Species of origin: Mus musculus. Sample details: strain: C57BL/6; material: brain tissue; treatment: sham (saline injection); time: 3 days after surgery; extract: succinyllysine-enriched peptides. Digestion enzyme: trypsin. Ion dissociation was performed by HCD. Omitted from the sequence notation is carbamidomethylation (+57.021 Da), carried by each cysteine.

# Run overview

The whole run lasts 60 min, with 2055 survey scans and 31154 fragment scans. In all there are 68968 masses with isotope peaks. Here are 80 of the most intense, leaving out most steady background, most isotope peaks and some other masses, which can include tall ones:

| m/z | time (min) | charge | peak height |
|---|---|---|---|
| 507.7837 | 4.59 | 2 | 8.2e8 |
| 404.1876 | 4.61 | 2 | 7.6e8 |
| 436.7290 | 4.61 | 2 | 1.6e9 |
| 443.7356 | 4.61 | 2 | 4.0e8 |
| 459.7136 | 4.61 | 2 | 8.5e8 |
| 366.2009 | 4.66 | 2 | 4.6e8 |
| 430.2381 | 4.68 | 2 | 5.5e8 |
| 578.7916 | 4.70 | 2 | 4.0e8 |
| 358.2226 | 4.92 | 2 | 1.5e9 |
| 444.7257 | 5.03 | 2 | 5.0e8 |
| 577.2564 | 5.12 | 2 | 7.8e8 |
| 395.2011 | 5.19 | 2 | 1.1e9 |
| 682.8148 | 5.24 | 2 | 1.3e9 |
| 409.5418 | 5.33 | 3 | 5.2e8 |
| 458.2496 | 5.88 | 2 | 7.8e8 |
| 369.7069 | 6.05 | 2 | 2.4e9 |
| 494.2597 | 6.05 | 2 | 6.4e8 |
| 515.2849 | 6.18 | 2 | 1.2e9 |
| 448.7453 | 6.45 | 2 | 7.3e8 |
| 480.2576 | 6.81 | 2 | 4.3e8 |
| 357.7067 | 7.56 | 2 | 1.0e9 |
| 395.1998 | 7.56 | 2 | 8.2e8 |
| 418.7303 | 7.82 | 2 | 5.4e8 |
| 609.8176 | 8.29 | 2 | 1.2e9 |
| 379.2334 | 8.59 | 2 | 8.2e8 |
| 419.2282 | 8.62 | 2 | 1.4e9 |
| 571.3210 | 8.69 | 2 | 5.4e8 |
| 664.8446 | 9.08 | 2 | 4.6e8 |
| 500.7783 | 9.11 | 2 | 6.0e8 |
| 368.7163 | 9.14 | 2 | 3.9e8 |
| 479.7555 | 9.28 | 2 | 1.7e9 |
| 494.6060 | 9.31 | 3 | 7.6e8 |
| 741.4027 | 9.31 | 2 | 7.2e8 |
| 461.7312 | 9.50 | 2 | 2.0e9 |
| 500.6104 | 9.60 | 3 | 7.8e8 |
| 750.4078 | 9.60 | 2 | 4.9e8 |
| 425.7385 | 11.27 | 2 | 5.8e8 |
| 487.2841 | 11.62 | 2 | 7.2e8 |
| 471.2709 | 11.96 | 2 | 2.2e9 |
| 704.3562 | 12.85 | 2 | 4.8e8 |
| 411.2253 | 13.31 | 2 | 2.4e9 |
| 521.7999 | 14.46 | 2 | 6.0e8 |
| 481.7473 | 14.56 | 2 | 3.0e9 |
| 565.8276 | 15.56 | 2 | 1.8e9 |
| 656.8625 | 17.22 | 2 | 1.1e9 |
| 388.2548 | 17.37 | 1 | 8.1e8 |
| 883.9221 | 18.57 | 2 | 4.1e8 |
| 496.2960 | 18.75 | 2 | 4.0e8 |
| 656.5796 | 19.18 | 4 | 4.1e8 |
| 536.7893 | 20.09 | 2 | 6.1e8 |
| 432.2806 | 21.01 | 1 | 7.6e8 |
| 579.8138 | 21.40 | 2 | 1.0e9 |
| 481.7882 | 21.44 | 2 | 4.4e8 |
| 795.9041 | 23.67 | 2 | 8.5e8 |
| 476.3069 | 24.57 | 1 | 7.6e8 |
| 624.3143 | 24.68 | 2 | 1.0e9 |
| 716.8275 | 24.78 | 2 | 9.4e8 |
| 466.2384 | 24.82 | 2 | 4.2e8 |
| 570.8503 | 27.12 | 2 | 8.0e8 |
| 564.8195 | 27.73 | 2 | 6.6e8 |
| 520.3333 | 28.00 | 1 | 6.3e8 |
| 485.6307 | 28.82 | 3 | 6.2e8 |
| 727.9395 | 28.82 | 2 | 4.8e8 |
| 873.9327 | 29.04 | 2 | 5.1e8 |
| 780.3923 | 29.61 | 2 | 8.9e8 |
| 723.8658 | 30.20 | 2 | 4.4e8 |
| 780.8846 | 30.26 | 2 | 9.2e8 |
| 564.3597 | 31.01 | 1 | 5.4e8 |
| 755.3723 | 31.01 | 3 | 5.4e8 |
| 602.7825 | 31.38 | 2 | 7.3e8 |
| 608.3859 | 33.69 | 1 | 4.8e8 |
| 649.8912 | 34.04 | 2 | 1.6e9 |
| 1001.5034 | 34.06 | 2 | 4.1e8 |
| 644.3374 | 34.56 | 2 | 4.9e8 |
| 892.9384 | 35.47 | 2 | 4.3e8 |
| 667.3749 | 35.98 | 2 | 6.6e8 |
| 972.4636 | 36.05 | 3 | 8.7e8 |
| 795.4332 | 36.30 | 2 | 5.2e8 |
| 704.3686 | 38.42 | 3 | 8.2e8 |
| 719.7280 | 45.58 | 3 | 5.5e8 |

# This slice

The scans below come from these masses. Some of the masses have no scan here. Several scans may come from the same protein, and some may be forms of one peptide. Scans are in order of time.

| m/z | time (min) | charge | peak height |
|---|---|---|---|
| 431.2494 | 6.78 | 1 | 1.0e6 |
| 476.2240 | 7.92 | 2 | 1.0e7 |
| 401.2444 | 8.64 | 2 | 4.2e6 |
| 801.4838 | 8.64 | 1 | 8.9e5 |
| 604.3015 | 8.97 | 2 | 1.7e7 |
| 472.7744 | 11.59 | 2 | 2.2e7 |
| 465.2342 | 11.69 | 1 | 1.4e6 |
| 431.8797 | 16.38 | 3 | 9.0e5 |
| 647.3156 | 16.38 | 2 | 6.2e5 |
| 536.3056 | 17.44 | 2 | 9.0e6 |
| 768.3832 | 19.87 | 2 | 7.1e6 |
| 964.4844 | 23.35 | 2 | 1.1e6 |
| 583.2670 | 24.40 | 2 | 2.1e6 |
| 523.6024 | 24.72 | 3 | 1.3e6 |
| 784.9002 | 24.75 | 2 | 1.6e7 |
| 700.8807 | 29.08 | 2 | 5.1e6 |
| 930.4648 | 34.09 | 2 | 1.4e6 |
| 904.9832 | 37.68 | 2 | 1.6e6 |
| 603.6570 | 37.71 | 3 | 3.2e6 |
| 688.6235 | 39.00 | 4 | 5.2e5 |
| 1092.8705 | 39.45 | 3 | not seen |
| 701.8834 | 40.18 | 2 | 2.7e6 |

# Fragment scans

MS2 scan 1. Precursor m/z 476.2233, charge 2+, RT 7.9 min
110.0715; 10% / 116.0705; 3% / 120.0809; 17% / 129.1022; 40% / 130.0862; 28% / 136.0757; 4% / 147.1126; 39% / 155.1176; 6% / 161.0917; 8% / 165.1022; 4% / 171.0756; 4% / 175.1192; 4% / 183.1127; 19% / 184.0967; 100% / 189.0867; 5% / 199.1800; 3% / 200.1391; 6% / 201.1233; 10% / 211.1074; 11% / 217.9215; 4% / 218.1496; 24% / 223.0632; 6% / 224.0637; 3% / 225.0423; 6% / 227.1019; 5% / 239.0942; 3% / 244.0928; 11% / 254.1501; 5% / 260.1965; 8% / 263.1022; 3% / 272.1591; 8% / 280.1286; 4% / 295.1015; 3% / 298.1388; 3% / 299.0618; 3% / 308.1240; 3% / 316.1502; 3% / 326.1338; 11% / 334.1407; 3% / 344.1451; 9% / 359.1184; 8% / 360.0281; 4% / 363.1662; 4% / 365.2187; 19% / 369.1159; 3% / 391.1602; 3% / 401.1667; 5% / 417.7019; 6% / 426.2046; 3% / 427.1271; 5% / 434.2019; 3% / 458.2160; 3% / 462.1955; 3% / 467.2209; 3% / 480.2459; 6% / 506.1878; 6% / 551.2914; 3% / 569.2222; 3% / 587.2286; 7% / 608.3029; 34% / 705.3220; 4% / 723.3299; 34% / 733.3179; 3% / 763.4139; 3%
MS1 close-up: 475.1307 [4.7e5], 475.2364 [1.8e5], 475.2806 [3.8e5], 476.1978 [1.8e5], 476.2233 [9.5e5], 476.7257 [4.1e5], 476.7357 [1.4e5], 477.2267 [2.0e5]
Assignments:
imm. F: 120.0809
y1-H2O: 129.1022
y1-NH3: 130.0862
y1: 147.1126
y2-H2O: 200.1391
a1: 201.1233
y2: 218.1496
DGA internal: 244.0928
DF internal: 263.1022
a2: 316.1502
b2-H2O: 326.1338
ADF internal: 334.1407
b2: 344.1451
DGAD internal: 359.1184
y3: 365.2187
GADF internal: 391.1602
b3: 401.1667
prec-H2O++: 467.2209
y4: 480.2459
b5-H2O: 569.2222
b5: 587.2286
y6: 608.3029
y7-H2O: 705.3220
y7: 723.3299
Plausible peptides: {"K[+100.0160]DGADFAK": "confident"}

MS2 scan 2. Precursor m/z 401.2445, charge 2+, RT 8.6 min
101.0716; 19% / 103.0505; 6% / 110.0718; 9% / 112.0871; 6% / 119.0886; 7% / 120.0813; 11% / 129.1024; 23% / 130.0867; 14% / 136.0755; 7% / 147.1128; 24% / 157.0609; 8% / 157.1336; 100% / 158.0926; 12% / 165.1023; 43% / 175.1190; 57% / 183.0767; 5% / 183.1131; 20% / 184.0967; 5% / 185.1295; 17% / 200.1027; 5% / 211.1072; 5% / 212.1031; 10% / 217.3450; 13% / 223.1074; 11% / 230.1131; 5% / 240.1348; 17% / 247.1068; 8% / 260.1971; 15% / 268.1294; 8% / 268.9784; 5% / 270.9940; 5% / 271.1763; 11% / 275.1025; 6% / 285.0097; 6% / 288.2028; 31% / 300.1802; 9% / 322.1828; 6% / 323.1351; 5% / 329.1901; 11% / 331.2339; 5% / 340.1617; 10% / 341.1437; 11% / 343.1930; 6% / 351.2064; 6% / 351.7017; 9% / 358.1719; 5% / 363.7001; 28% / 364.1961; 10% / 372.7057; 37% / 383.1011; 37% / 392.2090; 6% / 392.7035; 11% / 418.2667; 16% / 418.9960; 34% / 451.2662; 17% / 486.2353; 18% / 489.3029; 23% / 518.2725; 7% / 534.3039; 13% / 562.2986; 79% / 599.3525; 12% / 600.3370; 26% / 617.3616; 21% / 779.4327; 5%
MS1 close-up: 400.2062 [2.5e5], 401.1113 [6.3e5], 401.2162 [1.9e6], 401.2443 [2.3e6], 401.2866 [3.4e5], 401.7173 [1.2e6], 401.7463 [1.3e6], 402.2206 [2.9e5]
Assignments:
imm. Q: 101.0716
y1-H2O: 129.1024
y1-NH3: 130.0867
y1: 147.1128
a2: 157.1336
b2: 185.1295
ASA-H2O internal: 212.1031
ASA internal: 230.1131
y2: 260.1971
y6-H2O++: 300.1802
y3: 331.2339
QASA internal: 358.1719
y4: 418.2667
y5: 489.3029
y6-H2O: 599.3525
y6-NH3: 600.3370
y6: 617.3616
Plausible peptides: {"ALQASALK": "confident"}

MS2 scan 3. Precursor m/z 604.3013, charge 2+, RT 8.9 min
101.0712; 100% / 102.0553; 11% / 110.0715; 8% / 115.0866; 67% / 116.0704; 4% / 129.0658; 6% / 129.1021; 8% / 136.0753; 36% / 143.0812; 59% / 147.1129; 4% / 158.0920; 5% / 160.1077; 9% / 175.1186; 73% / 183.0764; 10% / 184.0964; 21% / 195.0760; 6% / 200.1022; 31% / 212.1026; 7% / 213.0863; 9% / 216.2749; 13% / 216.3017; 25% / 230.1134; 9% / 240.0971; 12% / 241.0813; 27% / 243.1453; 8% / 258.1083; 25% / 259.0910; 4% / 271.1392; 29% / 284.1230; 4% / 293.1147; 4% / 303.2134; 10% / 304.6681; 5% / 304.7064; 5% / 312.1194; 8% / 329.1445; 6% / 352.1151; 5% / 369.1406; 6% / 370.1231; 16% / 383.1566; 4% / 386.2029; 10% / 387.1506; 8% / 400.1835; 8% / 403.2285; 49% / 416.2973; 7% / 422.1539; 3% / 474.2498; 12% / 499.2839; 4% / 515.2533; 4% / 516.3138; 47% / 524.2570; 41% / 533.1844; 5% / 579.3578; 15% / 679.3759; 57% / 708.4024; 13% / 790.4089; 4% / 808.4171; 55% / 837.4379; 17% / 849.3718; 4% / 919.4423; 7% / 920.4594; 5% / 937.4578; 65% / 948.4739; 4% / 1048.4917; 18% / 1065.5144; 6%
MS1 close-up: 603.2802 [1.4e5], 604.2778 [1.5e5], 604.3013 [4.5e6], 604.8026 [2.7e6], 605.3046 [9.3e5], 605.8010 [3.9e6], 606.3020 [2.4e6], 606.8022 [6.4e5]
Assignments:
imm. Q: 101.0712
imm. E: 102.0553
a2: 115.0866
imm. Y: 136.0753
b2: 143.0812
y1-NH3: 158.0920
y1: 175.1186
AQ internal: 200.1022
QE-CO internal: 230.1134
QE-H2O internal: 240.0971
EE-H2O internal: 241.0813
a3: 243.1453
QE internal: 258.1083
EE internal: 259.0910
b3: 271.1392
EY internal: 293.1147
AQE internal: 329.1445
QEE-H2O internal: 369.1406
b4-NH3: 383.1566
y2-NH3: 386.2029
QEE internal: 387.1506
b4: 400.1835
y2: 403.2285
EEY internal: 422.1539
y3-NH3: 499.2839
y3: 516.3138
y7-H2O++: 524.2570
y4: 679.3759
y5-H2O: 790.4089
y5: 808.4171
y6-H2O: 919.4423
y6: 937.4578
y7-NH3: 1048.4917
y7: 1065.5144
Plausible peptides: {"AAQEEYIK[+100.0160]R": "confident"}

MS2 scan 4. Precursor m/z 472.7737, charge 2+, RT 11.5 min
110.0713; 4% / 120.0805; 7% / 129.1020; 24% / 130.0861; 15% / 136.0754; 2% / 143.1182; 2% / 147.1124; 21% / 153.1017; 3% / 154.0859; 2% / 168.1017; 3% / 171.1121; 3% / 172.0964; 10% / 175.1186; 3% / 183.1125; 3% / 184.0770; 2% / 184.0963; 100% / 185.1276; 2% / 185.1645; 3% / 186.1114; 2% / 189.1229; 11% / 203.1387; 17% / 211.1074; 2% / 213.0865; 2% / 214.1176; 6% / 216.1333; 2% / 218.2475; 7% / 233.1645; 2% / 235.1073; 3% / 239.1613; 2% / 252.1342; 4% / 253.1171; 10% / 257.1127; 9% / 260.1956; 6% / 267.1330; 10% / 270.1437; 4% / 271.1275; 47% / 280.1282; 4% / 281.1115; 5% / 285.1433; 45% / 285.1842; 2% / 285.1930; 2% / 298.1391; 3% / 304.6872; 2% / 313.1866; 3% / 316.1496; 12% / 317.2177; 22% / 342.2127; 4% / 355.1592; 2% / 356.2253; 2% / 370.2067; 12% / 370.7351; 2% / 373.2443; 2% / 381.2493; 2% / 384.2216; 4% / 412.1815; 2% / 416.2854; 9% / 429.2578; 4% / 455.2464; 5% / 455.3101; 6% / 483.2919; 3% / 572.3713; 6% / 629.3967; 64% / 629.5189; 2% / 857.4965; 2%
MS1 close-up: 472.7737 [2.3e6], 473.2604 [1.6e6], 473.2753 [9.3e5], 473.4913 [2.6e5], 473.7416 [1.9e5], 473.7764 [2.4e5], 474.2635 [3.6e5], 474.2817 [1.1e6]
Assignments:
y1-H2O: 129.1020
y1-NH3: 130.0861
y1: 147.1124
GGV internal: 214.1176
y2: 260.1956
b2-H2O: 298.1391
GGVV internal: 313.1866
b2: 316.1496
y3: 317.2177
b3-H2O: 355.1592
b4-H2O: 412.1815
y4: 416.2854
y8++: 429.2578
y6: 572.3713
y7: 629.3967
Plausible peptides: {"SK[+100.0160]GGVVGIK": "confident"}

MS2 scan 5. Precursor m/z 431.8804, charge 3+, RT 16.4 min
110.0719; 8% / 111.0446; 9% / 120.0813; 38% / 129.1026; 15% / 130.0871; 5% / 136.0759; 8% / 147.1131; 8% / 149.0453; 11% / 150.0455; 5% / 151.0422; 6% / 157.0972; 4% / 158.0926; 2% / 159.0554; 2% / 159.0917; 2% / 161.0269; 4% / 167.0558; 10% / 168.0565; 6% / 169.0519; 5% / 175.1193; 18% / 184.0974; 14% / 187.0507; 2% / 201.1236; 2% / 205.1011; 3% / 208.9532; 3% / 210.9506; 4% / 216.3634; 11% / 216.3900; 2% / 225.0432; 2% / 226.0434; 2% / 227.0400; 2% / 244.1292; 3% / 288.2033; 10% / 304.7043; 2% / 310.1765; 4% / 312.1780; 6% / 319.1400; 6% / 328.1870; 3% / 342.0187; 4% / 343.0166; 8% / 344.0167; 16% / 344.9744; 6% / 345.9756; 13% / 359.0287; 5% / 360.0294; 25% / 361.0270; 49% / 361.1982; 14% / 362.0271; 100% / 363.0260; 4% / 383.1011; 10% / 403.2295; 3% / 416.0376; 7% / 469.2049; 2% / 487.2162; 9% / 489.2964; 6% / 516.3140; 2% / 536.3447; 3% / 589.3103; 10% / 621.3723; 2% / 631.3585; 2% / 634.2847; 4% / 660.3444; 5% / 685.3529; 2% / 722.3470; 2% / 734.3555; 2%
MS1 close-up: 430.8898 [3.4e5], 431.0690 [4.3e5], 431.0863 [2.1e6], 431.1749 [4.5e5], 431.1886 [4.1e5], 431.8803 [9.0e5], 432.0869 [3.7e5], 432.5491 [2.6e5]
Assignments:
imm. F: 120.0813
y1-NH3: 158.0926
imm. W: 159.0917
y1: 175.1193
b2: 244.1292
y2: 361.1982
b5-H2O: 469.2049
b5: 487.2162
y3: 589.3103
b6: 634.2847
y4: 660.3444
Plausible peptides: {"KDGADFAK[+100.0160]WR": "confident"}

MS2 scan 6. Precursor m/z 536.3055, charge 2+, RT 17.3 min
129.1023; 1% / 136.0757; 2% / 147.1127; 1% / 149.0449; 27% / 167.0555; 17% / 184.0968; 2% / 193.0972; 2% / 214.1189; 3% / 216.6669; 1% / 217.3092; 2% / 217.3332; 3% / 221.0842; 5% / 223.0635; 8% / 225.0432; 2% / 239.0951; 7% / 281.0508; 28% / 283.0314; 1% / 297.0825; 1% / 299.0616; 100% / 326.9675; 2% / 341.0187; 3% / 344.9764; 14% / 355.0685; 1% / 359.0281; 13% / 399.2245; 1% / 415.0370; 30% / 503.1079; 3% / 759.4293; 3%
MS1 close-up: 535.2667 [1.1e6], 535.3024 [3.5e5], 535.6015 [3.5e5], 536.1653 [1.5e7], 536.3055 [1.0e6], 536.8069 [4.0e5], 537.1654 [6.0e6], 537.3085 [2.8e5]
Assignments:
y1-H2O: 129.1023
y1: 147.1127
b3: 214.1189
y6: 759.4293
Plausible peptides: {"GGVVGIK[+100.0160]VDK": "fairly confident"}

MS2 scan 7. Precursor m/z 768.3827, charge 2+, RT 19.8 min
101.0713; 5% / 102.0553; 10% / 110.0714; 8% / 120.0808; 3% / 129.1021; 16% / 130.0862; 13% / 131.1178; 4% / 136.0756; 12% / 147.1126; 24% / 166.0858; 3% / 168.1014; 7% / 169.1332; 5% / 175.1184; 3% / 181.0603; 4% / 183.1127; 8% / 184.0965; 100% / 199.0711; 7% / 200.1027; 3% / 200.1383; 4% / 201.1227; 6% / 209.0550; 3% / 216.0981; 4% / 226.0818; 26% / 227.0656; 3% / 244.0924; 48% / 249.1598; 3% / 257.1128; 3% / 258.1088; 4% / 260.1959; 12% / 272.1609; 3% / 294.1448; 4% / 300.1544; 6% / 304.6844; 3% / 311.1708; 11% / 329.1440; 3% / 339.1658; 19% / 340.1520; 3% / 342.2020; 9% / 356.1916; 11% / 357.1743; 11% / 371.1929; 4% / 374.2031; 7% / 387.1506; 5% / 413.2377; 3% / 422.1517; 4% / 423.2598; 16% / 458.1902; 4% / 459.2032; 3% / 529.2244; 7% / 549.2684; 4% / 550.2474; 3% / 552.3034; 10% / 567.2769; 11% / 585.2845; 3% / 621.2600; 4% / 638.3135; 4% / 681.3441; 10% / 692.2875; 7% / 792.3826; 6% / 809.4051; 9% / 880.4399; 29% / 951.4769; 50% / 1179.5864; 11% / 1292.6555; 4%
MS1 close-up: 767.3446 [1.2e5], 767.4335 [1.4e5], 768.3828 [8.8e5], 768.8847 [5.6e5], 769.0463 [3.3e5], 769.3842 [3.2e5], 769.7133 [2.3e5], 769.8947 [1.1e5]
Assignments:
imm. Q: 101.0713
a1: 102.0553
y1-H2O: 129.1021
y1-NH3: 130.0862
imm. Y: 136.0756
y1: 147.1126
AQ internal: 200.1027
a2: 216.0981
b2-H2O: 226.0818
b2-NH3: 227.0656
b2: 244.0924
QE internal: 258.1088
y2: 260.1959
K[+100.0160]A-CO internal: 272.1609
K[+100.0160]A internal: 300.1544
AQE internal: 329.1440
b3-H2O: 339.1658
b3-NH3: 340.1520
LK[+100.0160] internal: 342.2020
b3: 357.1743
K[+100.0160]AA internal: 371.1929
QEE internal: 387.1506
LK[+100.0160]A internal: 413.2377
EEY internal: 422.1517
y3: 423.2598
AQEE internal: 458.1902
y4: 552.3034
b4-H2O: 567.2769
b4: 585.2845
b5-H2O: 638.3135
y5: 681.3441
y6-NH3: 792.3826
y6: 809.4051
y7: 880.4399
y8: 951.4769
y9: 1179.5864
Plausible peptides: {"ENLK[+100.0160]AAQEEYIK": "confident"}

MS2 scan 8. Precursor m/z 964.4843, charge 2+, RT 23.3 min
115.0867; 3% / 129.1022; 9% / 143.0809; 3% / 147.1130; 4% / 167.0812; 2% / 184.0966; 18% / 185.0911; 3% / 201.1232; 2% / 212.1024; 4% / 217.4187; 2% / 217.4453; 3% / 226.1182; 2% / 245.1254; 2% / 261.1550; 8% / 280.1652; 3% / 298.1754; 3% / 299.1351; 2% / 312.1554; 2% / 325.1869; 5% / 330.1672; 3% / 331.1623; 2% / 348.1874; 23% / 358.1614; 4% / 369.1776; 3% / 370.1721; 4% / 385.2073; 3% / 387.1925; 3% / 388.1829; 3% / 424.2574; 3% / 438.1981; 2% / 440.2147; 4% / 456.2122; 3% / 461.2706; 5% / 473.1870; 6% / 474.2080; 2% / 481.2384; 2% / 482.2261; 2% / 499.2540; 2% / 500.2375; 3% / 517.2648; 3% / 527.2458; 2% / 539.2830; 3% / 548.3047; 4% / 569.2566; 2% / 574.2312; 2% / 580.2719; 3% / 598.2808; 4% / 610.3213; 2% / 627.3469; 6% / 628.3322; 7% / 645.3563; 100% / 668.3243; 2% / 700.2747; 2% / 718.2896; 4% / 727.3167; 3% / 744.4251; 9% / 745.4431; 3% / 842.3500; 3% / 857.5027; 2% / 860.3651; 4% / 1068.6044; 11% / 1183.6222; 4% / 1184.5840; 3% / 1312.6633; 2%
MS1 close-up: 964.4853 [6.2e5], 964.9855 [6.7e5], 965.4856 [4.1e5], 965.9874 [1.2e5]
Assignments:
a2: 115.0867
y1-H2O: 129.1022
b2: 143.0809
y1: 147.1130
PS-H2O internal: 167.0812
PS internal: 185.0911
SI internal: 201.1232
b3-H2O: 212.1024
y2: 261.1550
PSI-H2O internal: 280.1652
PSI internal: 298.1754
TK[+100.0160]-H2O internal: 312.1554
PNL internal: 325.1869
TK[+100.0160] internal: 330.1672
y3-NH3: 331.1623
y3: 348.1874
K[+100.0160]E internal: 358.1614
b5-H2O: 370.1721
PSIS internal: 385.2073
b5: 388.1829
PNLV internal: 424.2574
DPNL internal: 440.2147
y4: 461.2706
K[+100.0160]ED internal: 473.1870
PSISN internal: 499.2540
y5: 548.3047
TK[+100.0160]ED internal: 574.2312
b6-H2O: 598.2808
y6-H2O: 627.3469
y6-NH3: 628.3322
y6: 645.3563
b7-H2O: 727.3167
y7: 744.4251
b8-H2O: 842.3500
y8: 857.5027
b8: 860.3651
y10: 1068.6044
y11: 1183.6222
y12: 1312.6633
Plausible peptides: {"AASGTK[+100.0160]EDPNLVPSISNK": "confident"}

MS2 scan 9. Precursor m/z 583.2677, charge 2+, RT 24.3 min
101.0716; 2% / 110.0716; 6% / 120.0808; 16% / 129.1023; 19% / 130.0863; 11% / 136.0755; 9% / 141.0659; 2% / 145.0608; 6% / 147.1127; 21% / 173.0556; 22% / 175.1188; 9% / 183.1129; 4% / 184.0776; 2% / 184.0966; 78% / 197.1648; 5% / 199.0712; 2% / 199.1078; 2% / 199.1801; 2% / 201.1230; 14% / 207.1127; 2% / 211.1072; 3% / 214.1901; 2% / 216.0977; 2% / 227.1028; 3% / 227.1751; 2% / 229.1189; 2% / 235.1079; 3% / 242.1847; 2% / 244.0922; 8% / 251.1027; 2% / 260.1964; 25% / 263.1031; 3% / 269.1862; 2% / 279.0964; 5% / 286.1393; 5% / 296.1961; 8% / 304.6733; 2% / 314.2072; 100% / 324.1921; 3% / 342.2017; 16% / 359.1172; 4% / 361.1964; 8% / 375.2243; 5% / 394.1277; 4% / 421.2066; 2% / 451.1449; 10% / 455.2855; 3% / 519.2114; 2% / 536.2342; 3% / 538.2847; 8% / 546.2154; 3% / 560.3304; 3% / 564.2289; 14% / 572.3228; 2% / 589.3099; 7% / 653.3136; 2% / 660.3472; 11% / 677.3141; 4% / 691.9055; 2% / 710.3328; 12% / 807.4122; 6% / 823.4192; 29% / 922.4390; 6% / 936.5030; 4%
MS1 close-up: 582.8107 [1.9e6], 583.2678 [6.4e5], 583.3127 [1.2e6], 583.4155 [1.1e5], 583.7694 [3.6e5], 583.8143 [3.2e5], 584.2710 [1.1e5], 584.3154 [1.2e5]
Relative to scan 5, the neutral mass is about 128.10 Da lighter. The peaks in common include scan 5's y1, y2, y3 and y4. Shifted by that mass: scan 5's b5 to 359.1172 (b4 here).
Assignments:
imm. F: 120.0808
a2: 145.0608
b2: 173.0556
y1: 175.1188
a3: 216.0977
b3: 244.0922
b4: 359.1172
y2: 361.1964
y3: 589.3099
y4: 660.3472
y5: 807.4122
y6: 922.4390
Plausible peptides: {"DGADFAK[+100.0160]WR": "confident"}

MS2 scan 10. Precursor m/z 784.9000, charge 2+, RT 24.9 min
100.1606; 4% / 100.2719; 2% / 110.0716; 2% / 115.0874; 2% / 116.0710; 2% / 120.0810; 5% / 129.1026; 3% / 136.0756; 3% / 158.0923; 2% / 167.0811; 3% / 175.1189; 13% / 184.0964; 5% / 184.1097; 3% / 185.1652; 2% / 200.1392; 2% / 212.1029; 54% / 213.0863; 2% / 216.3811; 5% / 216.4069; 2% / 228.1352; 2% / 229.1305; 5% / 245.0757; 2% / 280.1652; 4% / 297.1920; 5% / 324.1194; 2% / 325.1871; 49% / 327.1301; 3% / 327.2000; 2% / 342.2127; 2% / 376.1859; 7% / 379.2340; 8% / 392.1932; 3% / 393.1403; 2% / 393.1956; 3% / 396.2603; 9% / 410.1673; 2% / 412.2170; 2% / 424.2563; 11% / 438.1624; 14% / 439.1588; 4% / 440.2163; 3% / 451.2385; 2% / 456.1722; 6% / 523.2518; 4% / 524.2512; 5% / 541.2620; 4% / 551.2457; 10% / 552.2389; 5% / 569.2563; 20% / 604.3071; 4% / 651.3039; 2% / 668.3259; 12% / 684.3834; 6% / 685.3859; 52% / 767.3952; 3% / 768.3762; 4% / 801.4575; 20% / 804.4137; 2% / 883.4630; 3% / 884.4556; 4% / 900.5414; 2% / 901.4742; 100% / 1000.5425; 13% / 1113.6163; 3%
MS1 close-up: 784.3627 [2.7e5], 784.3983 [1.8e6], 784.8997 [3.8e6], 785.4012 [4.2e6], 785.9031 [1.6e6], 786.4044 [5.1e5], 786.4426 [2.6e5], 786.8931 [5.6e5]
Assignments:
y1-NH3: 158.0923
y1: 175.1189
PN-CO internal: 184.1097
NL-CO internal: 200.1392
PN internal: 212.1029
DP internal: 213.0863
NL internal: 228.1352
b2: 245.0757
b3-H2O: 324.1194
PNL internal: 325.1871
DPN internal: 327.1301
NLV internal: 327.2000
PNLV internal: 424.2563
b4-H2O: 438.1624
DPNL internal: 440.2163
y7++: 451.2385
b4: 456.1722
a5: 541.2620
b5-H2O: 551.2457
b5: 569.2563
y4: 604.3071
b6-NH3: 651.3039
b6: 668.3259
y6: 804.4137
y7-H2O: 883.4630
y7-NH3: 884.4556
y7: 901.4742
y8: 1000.5425
y9: 1113.6163
Plausible peptides: {"EDPNLVPSISNK[+100.0160]R": "confident"}

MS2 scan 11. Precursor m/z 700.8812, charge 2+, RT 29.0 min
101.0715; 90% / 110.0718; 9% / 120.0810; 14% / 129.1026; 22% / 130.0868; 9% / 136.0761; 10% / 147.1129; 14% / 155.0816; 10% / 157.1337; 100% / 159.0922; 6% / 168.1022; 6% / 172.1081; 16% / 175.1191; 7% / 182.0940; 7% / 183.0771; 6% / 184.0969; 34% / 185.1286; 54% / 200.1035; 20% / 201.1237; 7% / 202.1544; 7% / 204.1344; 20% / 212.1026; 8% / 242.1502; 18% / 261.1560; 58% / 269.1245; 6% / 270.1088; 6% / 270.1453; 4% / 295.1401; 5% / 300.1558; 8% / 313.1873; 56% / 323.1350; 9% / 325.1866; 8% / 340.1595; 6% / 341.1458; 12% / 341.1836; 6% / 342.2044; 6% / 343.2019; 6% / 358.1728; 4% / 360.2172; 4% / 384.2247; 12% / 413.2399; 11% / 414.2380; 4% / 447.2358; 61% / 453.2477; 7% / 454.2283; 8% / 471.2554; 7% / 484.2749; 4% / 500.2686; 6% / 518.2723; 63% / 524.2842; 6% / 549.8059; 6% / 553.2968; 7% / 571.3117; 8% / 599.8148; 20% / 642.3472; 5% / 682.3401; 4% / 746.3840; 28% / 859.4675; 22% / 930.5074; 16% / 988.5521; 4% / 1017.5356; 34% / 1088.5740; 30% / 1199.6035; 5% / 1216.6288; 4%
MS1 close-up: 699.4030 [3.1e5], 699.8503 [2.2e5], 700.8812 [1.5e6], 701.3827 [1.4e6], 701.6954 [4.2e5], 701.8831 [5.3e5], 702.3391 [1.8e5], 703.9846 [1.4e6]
Compared with scan 2, the neutral mass is about 599.27 Da heavier. The peaks in common include that scan's b2 and y1. Moved by the same mass: that scan's y2 to 859.4675 (y7 here), y3 to 930.5074 (y8 here), y4 to 1017.5356 (y9 here), y5 to 1088.5740 (y10 here), y6 to 1216.6288 (y11 here).
Assignments:
imm. Q: 101.0715
y1-H2O: 129.1026
y1-NH3: 130.0868
y1: 147.1129
a2: 157.1337
imm. W: 159.0922
QA-CO internal: 172.1081
b2: 185.1286
QA internal: 200.1035
y2: 204.1344
LQ internal: 242.1502
y3: 261.1560
K[+100.0160]A internal: 300.1558
b3: 313.1873
LK[+100.0160] internal: 342.2044
QASA internal: 358.1728
b4: 384.2247
ALK[+100.0160] internal: 413.2399
y4: 447.2358
b5-H2O: 453.2477
b5-NH3: 454.2283
b5: 471.2554
ALK[+100.0160]A internal: 484.2749
y9-H2O++: 500.2686
y5: 518.2723
b6-H2O: 524.2842
y11-H2O++: 599.8148
y6: 746.3840
y7: 859.4675
y8: 930.5074
y9: 1017.5356
y10: 1088.5740
y11-NH3: 1199.6035
y11: 1216.6288
Plausible peptides: {"ALQASALK[+100.0160]AWGGK": "confident"}

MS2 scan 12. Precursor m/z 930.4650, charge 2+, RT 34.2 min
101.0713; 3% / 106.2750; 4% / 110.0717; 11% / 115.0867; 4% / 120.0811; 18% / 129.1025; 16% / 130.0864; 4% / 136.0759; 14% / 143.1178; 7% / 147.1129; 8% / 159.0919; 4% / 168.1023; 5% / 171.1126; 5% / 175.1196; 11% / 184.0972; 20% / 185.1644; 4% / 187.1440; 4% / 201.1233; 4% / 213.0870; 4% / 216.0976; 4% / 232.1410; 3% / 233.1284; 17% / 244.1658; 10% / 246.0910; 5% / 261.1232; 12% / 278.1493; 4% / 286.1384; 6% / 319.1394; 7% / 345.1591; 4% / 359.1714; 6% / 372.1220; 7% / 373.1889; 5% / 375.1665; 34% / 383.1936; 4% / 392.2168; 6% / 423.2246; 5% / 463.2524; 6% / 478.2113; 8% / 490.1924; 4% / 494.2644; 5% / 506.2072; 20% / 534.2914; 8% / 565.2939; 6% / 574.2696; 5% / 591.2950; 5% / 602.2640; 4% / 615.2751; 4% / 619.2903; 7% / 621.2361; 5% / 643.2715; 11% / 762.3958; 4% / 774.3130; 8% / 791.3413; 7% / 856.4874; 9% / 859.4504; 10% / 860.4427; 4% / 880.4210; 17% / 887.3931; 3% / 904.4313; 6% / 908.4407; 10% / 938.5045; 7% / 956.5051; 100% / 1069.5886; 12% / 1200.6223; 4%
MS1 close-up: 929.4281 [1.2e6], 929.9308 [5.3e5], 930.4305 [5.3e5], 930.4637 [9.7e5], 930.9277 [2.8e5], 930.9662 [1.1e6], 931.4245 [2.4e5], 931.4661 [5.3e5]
Assignments:
y1-H2O: 129.1025
y1-NH3: 130.0864
imm. Y: 136.0759
a2: 143.1178
y1: 147.1129
b2: 171.1126
DP internal: 213.0870
ASG internal: 216.0976
PY-CO internal: 233.1284
NM internal: 246.0910
PY internal: 261.1232
b3: 286.1384
PYN internal: 375.1665
b4: 383.1936
y4: 392.2168
PPK[+100.0160] internal: 423.2246
y5: 463.2524
DPYN internal: 490.1924
PPK[+100.0160]A internal: 494.2644
PYNM internal: 506.2072
y6: 534.2914
PYNML internal: 619.2903
b6-NH3: 643.2715
y7: 762.3958
b7-NH3: 774.3130
b7: 791.3413
y8: 859.4504
b8-NH3: 887.3931
b8: 904.4313
y9-H2O: 938.5045
y9: 956.5051
y10: 1069.5886
y11: 1200.6223
Plausible peptides: {"GLDPYNMLPPK[+100.0160]AASGTK": "confident"}

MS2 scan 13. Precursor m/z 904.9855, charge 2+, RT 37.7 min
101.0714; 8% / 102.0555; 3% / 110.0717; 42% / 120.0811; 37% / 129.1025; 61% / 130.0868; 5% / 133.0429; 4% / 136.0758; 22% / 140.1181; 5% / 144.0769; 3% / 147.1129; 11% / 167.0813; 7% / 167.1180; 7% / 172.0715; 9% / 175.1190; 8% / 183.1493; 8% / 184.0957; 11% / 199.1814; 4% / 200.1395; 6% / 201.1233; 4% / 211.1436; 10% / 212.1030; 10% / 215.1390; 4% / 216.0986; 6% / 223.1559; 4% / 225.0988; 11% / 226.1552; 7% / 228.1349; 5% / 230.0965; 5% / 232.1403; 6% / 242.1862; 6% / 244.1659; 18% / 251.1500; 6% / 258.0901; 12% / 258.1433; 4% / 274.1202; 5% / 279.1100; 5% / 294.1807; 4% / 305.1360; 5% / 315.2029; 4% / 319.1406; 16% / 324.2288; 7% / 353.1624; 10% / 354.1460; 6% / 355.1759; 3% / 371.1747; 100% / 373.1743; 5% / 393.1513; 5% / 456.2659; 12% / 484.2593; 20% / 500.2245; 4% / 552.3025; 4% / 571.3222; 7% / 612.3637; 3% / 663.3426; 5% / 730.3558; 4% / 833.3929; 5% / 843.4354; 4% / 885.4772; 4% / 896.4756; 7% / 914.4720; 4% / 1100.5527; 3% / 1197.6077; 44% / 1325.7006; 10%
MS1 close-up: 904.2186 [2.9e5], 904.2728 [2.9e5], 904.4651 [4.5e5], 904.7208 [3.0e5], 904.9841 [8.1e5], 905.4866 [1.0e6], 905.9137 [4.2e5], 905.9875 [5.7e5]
Assignments:
imm. F: 120.0811
a1: 133.0429
imm. Y: 136.0758
y1: 175.1190
PL-CO internal: 183.1493
PL internal: 211.1436
LT internal: 215.1390
KP internal: 226.1552
a2: 230.0965
y2: 232.1403
LK internal: 242.1862
b2: 258.0901
PLL internal: 324.2288
b3-H2O: 353.1624
PWA internal: 355.1759
b3: 371.1747
a4: 456.2659
b4: 484.2593
y6: 730.3558
y7: 843.4354
y8: 914.4720
y9: 1100.5527
y10: 1197.6077
y11: 1325.7006
Plausible peptides: {"CPLLKPWALTFSYGR": "fairly confident"}

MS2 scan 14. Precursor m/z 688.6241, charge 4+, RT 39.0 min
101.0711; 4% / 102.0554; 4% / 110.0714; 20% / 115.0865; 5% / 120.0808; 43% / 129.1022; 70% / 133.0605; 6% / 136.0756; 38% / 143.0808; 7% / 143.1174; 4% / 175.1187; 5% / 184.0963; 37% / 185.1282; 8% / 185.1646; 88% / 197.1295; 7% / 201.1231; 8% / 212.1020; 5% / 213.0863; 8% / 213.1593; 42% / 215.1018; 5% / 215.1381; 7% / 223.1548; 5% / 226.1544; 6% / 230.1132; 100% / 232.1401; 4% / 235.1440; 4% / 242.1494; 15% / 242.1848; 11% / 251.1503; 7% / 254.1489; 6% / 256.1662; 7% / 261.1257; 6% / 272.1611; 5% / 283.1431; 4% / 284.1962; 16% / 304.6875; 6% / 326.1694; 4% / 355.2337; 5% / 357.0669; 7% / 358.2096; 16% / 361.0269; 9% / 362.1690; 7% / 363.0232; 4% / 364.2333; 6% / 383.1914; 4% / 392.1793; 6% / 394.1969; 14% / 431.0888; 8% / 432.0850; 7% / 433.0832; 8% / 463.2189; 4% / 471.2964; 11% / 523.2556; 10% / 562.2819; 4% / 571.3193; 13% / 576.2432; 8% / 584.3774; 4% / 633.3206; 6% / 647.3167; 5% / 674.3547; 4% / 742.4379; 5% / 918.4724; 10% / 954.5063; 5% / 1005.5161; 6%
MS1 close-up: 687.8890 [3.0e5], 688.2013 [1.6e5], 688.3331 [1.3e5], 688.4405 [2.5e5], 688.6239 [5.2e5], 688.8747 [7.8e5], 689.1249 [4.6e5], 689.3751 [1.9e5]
Assignments:
imm. E: 102.0554
imm. H: 110.0714
AA-CO internal: 115.0865
y1: 133.0605
imm. Y: 136.0756
AA internal: 143.0808
LA internal: 185.1282
a2: 185.1646
TL-H2O internal: 197.1295
LS internal: 201.1231
y2-H2O: 212.1020
y2-NH3: 213.0863
b2: 213.1593
TL internal: 215.1381
KP internal: 226.1544
y2: 230.1132
AAV internal: 242.1494
LK internal: 242.1848
ALS-H2O internal: 254.1489
LAA internal: 256.1662
ALS internal: 272.1611
b3: 284.1962
b4: 355.2337
y3: 358.2096
YK[+100.0160] internal: 392.1793
YK[+100.0160]A internal: 463.2189
y4: 471.2964
AVYK[+100.0160] internal: 562.2819
y5: 584.3774
y7: 742.4379
y16++: 918.4724
b17++: 1005.5161
Plausible peptides: {"VLAAVYK[+100.0160]ALSDHHVYLEGTLLKPN": "tentative"}

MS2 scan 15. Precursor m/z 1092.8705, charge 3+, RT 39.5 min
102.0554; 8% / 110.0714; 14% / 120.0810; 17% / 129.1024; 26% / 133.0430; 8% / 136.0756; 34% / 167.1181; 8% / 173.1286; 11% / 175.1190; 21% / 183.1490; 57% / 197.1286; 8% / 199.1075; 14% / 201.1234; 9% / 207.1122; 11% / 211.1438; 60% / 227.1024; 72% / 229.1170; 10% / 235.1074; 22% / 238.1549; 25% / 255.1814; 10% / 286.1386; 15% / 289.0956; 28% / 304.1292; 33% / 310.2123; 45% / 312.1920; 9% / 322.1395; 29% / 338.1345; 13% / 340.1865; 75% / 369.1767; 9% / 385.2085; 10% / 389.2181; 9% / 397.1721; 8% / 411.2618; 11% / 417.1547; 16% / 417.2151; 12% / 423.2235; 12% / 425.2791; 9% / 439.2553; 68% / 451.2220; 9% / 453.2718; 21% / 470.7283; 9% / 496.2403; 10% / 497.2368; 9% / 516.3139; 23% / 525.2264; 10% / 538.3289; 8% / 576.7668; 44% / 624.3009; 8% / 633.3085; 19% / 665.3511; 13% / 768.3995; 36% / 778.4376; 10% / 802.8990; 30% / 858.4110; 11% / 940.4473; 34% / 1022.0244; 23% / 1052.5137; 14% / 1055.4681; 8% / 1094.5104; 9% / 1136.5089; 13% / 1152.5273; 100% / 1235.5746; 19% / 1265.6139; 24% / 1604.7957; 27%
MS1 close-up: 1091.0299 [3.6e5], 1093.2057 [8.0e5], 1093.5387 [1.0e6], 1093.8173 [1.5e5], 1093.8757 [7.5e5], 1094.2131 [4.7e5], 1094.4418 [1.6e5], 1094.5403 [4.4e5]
Assignments:
imm. E: 102.0554
imm. H: 110.0714
imm. C(cam): 133.0430
imm. Y: 136.0756
SI-CO internal: 173.1286
y1: 175.1190
PI-CO internal: 183.1490
VP internal: 197.1286
EP-CO internal: 199.1075
SI internal: 201.1234
a2: 207.1122
PI internal: 211.1438
EP internal: 227.1024
VE internal: 229.1170
b2: 235.1074
CQ internal: 289.0956
b3-H2O: 304.1292
IVP internal: 310.2123
b3: 322.1395
PEI internal: 340.1865
CQQ internal: 417.1547
b4-H2O: 417.2151
PIVE internal: 439.2553
PEIL internal: 453.2718
y7++: 470.7283
y3: 516.3139
y9++: 576.7668
y10-H2O++: 624.3009
y10++: 633.3085
PIVEPE internal: 665.3511
y5: 768.3995
y13++: 802.8990
y14-H2O++: 858.4110
y7: 940.4473
y17++: 1022.0244
y8: 1055.4681
y9: 1152.5273
y10: 1265.6139
y13: 1604.7957
Plausible peptides: {"YASICQQNGIVPIVEPEILPDGDHDLK[+100.0160]R": "fairly confident"}

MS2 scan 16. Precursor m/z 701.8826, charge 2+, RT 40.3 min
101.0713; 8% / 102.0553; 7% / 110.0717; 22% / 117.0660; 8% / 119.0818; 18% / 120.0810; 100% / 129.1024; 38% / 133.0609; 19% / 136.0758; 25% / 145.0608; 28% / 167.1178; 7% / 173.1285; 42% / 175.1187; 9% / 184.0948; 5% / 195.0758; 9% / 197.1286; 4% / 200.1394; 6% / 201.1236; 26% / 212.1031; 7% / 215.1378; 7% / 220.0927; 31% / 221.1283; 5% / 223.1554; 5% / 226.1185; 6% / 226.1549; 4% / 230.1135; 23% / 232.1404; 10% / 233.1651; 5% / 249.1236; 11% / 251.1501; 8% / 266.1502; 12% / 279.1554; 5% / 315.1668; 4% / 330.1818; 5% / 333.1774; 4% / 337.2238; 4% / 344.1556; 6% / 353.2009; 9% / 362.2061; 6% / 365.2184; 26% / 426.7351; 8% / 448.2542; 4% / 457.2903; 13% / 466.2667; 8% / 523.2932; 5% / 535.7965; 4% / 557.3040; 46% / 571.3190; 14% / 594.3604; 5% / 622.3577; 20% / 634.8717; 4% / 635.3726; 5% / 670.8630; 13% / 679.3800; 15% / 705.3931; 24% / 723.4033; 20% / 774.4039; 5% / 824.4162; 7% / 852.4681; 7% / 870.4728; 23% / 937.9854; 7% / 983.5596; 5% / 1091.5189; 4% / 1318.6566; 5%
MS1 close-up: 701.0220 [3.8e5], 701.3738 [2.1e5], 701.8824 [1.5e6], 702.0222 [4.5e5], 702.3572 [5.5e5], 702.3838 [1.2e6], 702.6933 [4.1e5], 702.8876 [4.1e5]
Assignments:
imm. F: 120.0810
y2: 133.0609
a2: 173.1285
b2: 201.1236
y3: 220.0927
PPA internal: 266.1502
y4-H2O: 315.1668
y4: 333.1774
TFL internal: 362.2061
VPPA internal: 365.2184
b5-H2O: 448.2542
b5: 466.2667
b8-H2O: 705.3931
b8: 723.4033
Plausible peptides: {"TVPPAVTGVTFLSGG": "fairly confident"}

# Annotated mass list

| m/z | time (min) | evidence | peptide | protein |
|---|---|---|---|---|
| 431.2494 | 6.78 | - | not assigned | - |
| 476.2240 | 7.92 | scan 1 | K[+100.0160]DGADFAK | Aldoa (or a close relative) |
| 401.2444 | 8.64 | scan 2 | ALQASALK | Aldoa |
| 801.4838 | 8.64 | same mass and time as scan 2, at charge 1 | ALQASALK | Aldoa |
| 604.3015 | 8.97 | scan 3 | AAQEEYIK[+100.0160]R | Aldoa |
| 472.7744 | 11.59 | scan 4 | SK[+100.0160]GGVVGIK | Aldoa |
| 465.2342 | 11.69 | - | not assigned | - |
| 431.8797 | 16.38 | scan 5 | KDGADFAK[+100.0160]WR | Aldoa (or a close relative) |
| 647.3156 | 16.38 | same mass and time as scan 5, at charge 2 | KDGADFAK[+100.0160]WR | Aldoa (or a close relative) |
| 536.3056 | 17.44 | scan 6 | GGVVGIK[+100.0160]VDK | Aldoa |
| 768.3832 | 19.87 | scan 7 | ENLK[+100.0160]AAQEEYIK | Aldoa |
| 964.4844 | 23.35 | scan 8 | AASGTK[+100.0160]EDPNLVPSISNK | Cox5b |
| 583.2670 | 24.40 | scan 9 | DGADFAK[+100.0160]WR | Aldoa (or a close relative) |
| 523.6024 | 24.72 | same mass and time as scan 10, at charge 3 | EDPNLVPSISNK[+100.0160]R | Cox5b |
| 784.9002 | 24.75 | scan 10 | EDPNLVPSISNK[+100.0160]R | Cox5b |
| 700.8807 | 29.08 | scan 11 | ALQASALK[+100.0160]AWGGK | Aldoa |
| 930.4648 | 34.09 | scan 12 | GLDPYNMLPPK[+100.0160]AASGTK | Cox5b |
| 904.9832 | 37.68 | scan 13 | CPLLKPWALTFSYGR | Aldoa |
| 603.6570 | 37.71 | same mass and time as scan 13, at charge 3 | CPLLKPWALTFSYGR | Aldoa |
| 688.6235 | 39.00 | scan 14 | VLAAVYK[+100.0160]ALSDHHVYLEGTLLKPN (only a guess) | Aldoa (or a close relative), if the peptide is right |
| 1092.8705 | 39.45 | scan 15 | YASICQQNGIVPIVEPEILPDGDHDLK[+100.0160]R | Aldoa (or a close relative) |
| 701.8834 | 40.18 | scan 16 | TVPPAVTGVTFLSGG | Aldoa |

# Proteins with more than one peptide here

- Scans 1, 2, 3, 4, 5, 6, 7, 9, 11, 13, 15 and 16: 12 peptides of Fructose-bisphosphate aldolase A (Aldoa, P05064). These scans cover residues 100-111, 140-149, 174-201, 260-274, 290-317 and 319-331 of its 364 residues. 4 of the peptides could also come from a close relative. Scan 14 may belong here too.
- Scans 8, 10 and 12: 3 peptides of Cytochrome c oxidase subunit 5B, mitochondrial (Cox5b, P19536). These scans cover residues 57-86 of its 128 residues.